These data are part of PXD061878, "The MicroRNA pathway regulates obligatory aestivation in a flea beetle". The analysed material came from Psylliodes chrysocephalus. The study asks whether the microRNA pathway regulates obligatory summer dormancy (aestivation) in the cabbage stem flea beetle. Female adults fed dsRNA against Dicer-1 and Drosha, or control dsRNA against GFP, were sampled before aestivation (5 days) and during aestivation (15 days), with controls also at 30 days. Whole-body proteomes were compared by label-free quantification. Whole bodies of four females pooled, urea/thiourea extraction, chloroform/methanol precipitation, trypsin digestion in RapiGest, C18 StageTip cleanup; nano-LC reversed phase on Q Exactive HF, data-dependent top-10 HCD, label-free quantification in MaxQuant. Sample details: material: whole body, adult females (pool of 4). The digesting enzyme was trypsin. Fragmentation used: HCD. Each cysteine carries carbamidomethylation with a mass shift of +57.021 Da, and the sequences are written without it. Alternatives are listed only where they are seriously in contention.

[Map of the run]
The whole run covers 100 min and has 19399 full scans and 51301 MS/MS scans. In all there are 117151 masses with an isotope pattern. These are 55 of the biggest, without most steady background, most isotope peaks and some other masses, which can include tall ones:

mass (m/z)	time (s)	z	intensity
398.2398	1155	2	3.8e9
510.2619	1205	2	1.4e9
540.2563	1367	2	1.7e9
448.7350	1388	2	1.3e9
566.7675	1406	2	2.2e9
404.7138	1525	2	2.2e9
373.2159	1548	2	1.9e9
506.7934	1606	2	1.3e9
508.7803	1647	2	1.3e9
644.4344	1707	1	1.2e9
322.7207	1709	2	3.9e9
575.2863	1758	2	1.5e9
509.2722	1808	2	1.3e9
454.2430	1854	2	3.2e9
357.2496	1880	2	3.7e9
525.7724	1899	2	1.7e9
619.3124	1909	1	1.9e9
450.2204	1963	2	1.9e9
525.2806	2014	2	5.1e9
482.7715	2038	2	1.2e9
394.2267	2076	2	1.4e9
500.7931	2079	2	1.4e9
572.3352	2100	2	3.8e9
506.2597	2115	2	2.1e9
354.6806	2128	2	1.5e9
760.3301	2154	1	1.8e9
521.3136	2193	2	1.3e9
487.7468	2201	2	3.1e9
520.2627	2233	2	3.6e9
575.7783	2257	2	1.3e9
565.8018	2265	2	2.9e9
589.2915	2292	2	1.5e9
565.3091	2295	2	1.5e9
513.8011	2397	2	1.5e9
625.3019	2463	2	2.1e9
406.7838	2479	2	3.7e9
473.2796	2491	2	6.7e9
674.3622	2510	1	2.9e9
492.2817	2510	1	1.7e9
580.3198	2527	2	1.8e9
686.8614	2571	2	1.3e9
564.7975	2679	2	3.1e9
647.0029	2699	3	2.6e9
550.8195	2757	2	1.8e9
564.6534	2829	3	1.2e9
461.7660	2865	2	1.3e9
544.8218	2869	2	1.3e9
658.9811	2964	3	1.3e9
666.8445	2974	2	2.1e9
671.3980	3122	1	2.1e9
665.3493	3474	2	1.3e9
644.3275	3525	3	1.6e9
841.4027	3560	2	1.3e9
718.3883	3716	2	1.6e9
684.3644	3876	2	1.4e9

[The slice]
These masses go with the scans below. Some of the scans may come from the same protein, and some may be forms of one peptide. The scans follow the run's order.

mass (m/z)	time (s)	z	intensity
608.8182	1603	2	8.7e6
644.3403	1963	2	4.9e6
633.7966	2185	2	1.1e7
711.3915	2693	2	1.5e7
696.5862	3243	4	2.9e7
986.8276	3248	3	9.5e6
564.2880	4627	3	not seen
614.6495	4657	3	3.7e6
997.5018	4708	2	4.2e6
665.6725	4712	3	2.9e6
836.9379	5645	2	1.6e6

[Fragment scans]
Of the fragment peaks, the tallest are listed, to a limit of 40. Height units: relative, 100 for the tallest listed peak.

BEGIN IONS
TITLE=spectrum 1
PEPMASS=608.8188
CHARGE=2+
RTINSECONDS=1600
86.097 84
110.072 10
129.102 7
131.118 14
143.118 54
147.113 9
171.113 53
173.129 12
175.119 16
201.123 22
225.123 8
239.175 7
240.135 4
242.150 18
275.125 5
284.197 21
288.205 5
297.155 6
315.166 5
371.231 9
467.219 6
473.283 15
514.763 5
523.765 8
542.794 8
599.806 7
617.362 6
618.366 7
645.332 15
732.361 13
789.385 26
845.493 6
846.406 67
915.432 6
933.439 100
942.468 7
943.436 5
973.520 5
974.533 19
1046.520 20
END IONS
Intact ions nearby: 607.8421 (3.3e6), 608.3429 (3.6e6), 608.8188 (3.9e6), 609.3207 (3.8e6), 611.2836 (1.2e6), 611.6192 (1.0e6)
Likeliest peptide: GILSGGSGDNAIR - secure
Matched peaks: imm. L/I at 86.097, a2 at 143.118, b2 at 171.113, int(LS-CO) at 173.129, y1 at 175.119, int(LS) at 201.123, b3 at 284.197, y2 at 288.205, int(LSGG) at 315.166, b4 at 371.231, y10++ at 467.219, y4 at 473.283, y11-H2O++ at 514.763, y11++ at 523.765, prec-H2O++ at 599.806, y6 at 645.332, y7 at 732.361, y8 at 789.385, y9 at 846.406, y10-H2O at 915.432, y10 at 933.439, y11 at 1046.520

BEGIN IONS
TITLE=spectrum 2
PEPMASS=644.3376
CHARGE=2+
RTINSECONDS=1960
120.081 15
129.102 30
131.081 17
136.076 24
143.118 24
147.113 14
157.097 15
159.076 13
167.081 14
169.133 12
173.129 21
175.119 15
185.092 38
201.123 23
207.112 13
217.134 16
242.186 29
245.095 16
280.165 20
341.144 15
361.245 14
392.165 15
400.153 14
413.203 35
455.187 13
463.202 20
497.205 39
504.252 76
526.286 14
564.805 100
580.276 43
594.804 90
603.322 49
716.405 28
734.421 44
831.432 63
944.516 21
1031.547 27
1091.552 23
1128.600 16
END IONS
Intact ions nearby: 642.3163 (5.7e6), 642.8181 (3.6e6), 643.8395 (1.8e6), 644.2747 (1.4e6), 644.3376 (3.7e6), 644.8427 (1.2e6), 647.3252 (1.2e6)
Likeliest peptide: VPGDANPVYSIR - probable
Matched peaks: imm. Y at 136.076, a2 at 169.133, y1 at 175.119, int(PGDA) at 341.144, int(PGDAN) at 455.187, y11++ at 594.804, y6-H2O at 716.405, y6 at 734.421, y7-NH3 at 831.432, y10 at 1091.552

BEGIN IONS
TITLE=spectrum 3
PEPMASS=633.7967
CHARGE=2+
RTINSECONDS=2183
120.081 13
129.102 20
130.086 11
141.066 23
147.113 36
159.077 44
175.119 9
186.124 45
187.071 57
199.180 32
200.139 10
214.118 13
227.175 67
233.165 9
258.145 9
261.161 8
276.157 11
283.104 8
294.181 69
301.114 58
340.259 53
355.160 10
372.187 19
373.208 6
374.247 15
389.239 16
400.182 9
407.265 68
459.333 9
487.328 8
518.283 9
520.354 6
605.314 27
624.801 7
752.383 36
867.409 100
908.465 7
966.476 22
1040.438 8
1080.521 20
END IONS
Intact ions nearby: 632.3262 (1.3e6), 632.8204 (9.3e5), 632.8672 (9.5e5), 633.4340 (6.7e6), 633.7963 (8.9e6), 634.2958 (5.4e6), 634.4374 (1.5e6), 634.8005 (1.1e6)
Likeliest peptide: GENVDFSELEK - secure
Matched peaks: imm. F at 120.081, y1-H2O at 129.102, y1-NH3 at 130.086, y1 at 147.113, a2 at 159.077, int(NV-CO) at 186.124, b2 at 187.071, int(NV) at 214.118, y2-H2O at 258.145, y2 at 276.157, b3-H2O at 283.104, b3 at 301.114, a4 at 372.187, y3 at 389.239, b4 at 400.182, y4 at 518.283, y5 at 605.314, y6 at 752.383, y7 at 867.409, y8 at 966.476, y9 at 1080.521

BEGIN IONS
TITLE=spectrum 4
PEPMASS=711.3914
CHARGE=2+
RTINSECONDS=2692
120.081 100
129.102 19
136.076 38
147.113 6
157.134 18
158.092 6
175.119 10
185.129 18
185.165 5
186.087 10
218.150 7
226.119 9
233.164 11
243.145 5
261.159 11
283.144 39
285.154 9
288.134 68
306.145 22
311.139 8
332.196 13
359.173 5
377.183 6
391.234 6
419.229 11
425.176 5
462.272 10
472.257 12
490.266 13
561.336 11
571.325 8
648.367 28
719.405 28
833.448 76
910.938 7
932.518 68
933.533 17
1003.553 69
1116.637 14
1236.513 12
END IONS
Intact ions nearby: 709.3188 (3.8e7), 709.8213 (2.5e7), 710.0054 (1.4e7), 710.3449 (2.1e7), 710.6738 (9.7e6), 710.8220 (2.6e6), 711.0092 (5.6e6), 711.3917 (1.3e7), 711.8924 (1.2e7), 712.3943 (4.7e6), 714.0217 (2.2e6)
Likeliest peptide: GTFLAVNASTTALR - secure
Matched peaks: imm. F at 120.081, int(LA-CO) at 157.134, y1-NH3 at 158.092, y1 at 175.119, int(LA) at 185.129, int(NA) at 186.087, int(FL-CO) at 233.164, int(FL) at 261.159, int(AVN) at 285.154, b3-H2O at 288.134, b3 at 306.145, int(FLA) at 332.196, a4 at 391.234, b4 at 419.229, a5 at 462.272, b5-H2O at 472.257, b5 at 490.266, y5 at 561.336, b6-H2O at 571.325, y6 at 648.367, y7 at 719.405, y8 at 833.448, y9 at 932.518, y10 at 1003.553, y11 at 1116.637

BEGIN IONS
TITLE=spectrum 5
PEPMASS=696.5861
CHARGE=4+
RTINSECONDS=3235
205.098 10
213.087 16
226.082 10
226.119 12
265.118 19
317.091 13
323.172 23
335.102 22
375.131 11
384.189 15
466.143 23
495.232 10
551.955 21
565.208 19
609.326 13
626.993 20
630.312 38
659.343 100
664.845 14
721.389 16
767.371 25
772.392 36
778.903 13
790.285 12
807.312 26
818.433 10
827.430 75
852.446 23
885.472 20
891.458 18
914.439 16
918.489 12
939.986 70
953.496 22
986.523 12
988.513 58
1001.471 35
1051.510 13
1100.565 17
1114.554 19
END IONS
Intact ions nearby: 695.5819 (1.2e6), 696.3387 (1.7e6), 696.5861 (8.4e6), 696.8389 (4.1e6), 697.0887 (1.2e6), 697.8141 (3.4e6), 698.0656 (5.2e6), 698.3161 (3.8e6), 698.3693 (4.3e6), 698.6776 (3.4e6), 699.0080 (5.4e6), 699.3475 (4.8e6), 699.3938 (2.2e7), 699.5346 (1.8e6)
Likeliest peptide: SSCMVNQPPGAPDLTLLSFHGGFHGR via the M+1 peak - secure
Matched peaks: int(GF) at 205.098, int(PD) at 213.087, int(QP) at 226.119, b3-H2O at 317.091, int(QPP) at 323.172, b3 at 335.102, y7++ at 384.189, b4 at 466.143, y15+++ at 551.955, b5 at 565.208, y18+++ at 626.993, y6 at 630.312, y19+++ at 659.343, y12++ at 664.845, y13++ at 721.389, y7 at 767.371, y14++ at 778.903, b7-NH3 at 790.285, b7 at 807.312, y15++ at 827.430, y17++ at 891.458, y8 at 914.439, y18++ at 939.986, y19++ at 988.513, y9 at 1001.471, y21-H2O++ at 1100.565, y10 at 1114.554

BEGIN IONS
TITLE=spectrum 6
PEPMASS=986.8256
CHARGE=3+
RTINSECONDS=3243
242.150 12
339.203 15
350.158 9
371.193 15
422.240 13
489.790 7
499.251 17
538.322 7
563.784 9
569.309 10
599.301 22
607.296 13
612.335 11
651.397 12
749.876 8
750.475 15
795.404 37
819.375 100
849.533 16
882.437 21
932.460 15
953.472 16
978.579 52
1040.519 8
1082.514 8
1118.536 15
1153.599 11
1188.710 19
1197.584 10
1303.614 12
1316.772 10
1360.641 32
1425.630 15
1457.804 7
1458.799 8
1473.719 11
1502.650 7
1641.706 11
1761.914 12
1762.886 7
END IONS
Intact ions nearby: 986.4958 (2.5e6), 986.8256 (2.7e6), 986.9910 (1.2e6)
Likeliest peptide: GRPVAGIVVEPIQSEGGDNEASPEFFQK via the M+1 peak - secure
Matched peaks: int(IQ) at 242.150, int(PIQ) at 339.203, y3 at 422.240, b10++ at 489.790, b11++ at 538.322, y4 at 569.309, b7 at 651.397, y6 at 795.404, b9 at 849.533, y7 at 882.437, y8 at 953.472, b10 at 978.579, y9 at 1082.514, b12 at 1188.710, b13 at 1316.772, y13 at 1425.630, y15 at 1641.706, b18 at 1761.914

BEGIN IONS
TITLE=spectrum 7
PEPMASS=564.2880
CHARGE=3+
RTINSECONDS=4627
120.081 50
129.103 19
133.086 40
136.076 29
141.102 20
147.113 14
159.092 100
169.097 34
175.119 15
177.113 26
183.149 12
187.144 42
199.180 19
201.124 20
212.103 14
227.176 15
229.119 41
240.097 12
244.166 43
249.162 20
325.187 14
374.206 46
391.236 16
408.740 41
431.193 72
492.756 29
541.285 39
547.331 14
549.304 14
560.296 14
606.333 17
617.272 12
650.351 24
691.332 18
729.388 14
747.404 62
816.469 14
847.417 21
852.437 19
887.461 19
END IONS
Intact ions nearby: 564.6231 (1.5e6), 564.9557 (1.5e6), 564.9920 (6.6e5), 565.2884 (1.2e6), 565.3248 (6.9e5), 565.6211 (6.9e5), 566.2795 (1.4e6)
Likeliest peptide: LDVPAFDWPTASFPK - secure
Matched peaks: imm. F at 120.081, y1-H2O at 129.103, int(PA-CO) at 141.102, y1 at 147.113, imm. W at 159.092, int(PA) at 169.097, a2 at 201.124, b2 at 229.119, y2 at 244.166, y7++ at 374.206, y3 at 391.236, int(PAFD) at 431.193, y5 at 549.304, int(PAFDW) at 617.272, y6 at 650.351, y7-H2O at 729.388, y7 at 747.404

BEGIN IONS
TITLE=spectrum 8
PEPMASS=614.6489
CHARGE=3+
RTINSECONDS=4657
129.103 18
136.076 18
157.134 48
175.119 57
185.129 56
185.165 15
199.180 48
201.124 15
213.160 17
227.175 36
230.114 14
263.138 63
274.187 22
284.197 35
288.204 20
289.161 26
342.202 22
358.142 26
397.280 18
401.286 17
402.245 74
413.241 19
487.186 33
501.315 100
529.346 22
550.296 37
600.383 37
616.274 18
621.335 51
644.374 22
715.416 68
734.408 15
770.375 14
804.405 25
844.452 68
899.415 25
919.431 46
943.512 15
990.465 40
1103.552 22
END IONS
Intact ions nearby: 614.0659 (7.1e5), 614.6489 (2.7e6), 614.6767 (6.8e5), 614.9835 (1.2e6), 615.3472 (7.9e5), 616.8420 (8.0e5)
Likeliest peptide: LLDAPMEEVEDVVLNR - secure
Matched peaks: y1 at 175.119, int(VL-CO) at 185.165, a2 at 199.180, int(VL) at 213.160, b2 at 227.175, y2 at 289.161, b3 at 342.202, int(PME) at 358.142, y3 at 402.245, b4 at 413.241, int(PMEE) at 487.186, y4 at 501.315, y5 at 600.383, y6 at 715.416, b7 at 770.375, y7 at 844.452, b8 at 899.415, y8 at 943.512

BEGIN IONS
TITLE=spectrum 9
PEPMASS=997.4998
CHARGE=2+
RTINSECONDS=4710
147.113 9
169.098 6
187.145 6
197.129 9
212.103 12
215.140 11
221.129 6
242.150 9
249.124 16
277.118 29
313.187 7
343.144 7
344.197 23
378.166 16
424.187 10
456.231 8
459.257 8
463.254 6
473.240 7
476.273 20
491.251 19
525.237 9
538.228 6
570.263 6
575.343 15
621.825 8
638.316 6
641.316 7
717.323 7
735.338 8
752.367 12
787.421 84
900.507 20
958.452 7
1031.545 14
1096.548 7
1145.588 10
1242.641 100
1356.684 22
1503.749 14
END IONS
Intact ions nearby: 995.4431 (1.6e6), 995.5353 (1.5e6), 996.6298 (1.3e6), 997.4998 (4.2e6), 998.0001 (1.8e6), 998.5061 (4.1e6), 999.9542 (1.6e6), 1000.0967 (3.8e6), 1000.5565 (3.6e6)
Likeliest peptide: LTFEFNPNMLPDVSLEK - secure
Matched peaks: y1 at 147.113, a2 at 187.145, b2-H2O at 197.129, int(NP) at 212.103, b2 at 215.140, int(TF-CO) at 221.129, int(TF) at 249.124, int(FE) at 277.118, int(PNM) at 343.144, b3-H2O at 344.197, int(TFE) at 378.166, int(FEF) at 424.187, int(PNML) at 456.231, a4 at 463.254, b4-H2O at 473.240, y4 at 476.273, b4 at 491.251, int(TFEF) at 525.237, int(FEFN) at 538.228, y5 at 575.343, y11++ at 621.825, b5 at 638.316, int(PDVSLE) at 641.316, b6-NH3 at 735.338, b6 at 752.367, y7 at 787.421, y8 at 900.507, y9 at 1031.545, y10 at 1145.588, y11 at 1242.641, y12 at 1356.684, y13 at 1503.749

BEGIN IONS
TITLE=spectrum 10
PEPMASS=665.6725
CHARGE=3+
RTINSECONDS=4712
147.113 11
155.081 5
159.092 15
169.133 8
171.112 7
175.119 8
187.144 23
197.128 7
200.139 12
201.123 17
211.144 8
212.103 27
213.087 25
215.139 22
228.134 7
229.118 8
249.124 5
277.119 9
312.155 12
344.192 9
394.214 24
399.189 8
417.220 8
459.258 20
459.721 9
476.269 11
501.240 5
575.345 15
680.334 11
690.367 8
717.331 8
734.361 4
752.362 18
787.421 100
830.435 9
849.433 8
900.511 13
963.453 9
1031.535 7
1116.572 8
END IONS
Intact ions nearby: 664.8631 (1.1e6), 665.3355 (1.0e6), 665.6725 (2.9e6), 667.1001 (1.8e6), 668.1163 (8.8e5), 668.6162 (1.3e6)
Likeliest peptide: LTFEFNPNMLPDVSLEK via the M+1 peak - secure
Matched peaks: y1 at 147.113, a2 at 187.144, b2-H2O at 197.128, int(SL) at 201.123, int(LP) at 211.144, int(NP) at 212.103, int(PD) at 213.087, b2 at 215.139, int(TF) at 249.124, int(FE) at 277.119, int(PDV) at 312.155, y7++ at 394.214, int(PDVS) at 399.189, y4 at 476.269, y5 at 575.345, y6 at 690.367, b6 at 752.362, y7 at 787.421, y8 at 900.511, b8 at 963.453, y9 at 1031.535

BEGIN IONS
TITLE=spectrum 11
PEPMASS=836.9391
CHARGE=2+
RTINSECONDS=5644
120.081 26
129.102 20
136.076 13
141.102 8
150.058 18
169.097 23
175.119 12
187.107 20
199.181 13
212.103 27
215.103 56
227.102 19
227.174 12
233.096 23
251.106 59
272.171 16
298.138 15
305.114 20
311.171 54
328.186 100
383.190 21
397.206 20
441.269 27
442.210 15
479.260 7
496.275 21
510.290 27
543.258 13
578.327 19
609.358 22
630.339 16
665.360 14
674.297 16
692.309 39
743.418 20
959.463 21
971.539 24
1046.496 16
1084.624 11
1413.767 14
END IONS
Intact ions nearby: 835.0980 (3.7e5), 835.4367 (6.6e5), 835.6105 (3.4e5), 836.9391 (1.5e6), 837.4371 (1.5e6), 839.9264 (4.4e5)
Likeliest peptide: DVLLSVSPGLPNVMTM - secure
Matched peaks: y1 at 150.058, a2 at 187.107, int(LL-CO) at 199.181, int(PN) at 212.103, b2 at 215.103, int(LL) at 227.174, y2-H2O at 233.096, y2 at 251.106, int(PNV) at 311.171, b3 at 328.186, b4 at 441.269, int(PNVM) at 442.210, int(PGLPN) at 479.260, b5-H2O at 510.290, int(PNVMT) at 543.258, int(PGLPNV) at 578.327, b6-H2O at 609.358, y6-H2O at 674.297, y6 at 692.309, y9 at 959.463, y10 at 1046.496

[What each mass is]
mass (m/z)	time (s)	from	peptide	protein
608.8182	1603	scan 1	GILSGGSGDNAIR	(S)-3-amino-2-methylpropionate transaminase (A0A9P0D638)
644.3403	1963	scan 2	VPGDANPVYSIR	Ku70/Ku80 N-terminal alpha/beta domain-containing protein (A0A9P0CKB5)
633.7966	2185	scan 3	GENVDFSELEK	(S)-3-amino-2-methylpropionate transaminase (A0A9P0D638)
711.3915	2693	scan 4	GTFLAVNASTTALR	(S)-3-amino-2-methylpropionate transaminase (A0A9P0D638)
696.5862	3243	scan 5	SSCMVNQPPGAPDLTLLSFHGGFHGR via the M+1 peak	(S)-3-amino-2-methylpropionate transaminase (A0A9P0D638)
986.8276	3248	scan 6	GRPVAGIVVEPIQSEGGDNEASPEFFQK via the M+1 peak	(S)-3-amino-2-methylpropionate transaminase (A0A9P0D638)
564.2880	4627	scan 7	LDVPAFDWPTASFPK	(S)-3-amino-2-methylpropionate transaminase (A0A9P0D638)
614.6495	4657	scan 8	LLDAPMEEVEDVVLNR	Ku70/Ku80 N-terminal alpha/beta domain-containing protein (A0A9P0CKB5)
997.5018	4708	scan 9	LTFEFNPNMLPDVSLEK	Ku70/Ku80 N-terminal alpha/beta domain-containing protein (A0A9P0CKB5)
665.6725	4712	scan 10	LTFEFNPNMLPDVSLEK via the M+1 peak	Ku70/Ku80 N-terminal alpha/beta domain-containing protein (A0A9P0CKB5)
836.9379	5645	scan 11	DVLLSVSPGLPNVMTM	(S)-3-amino-2-methylpropionate transaminase (A0A9P0D638)

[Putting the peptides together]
- Scans 1, 3, 4, 5, 6, 7 and 11: 7 peptides of (S)-3-amino-2-methylpropionate transaminase (PSYICH_LOCUS11877, A0A9P0D638). These scans cover residues 135-150, 174-210, 226-240, 274-301, 427-440 and 451-463 of its 490 residues.
- Scans 2, 8, 9 and 10: 3 peptides of Ku70/Ku80 N-terminal alpha/beta domain-containing protein (PSYICH_LOCUS5720, A0A9P0CKB5). These scans cover residues 274-285, 428-444 and 453-468 of its 510 residues.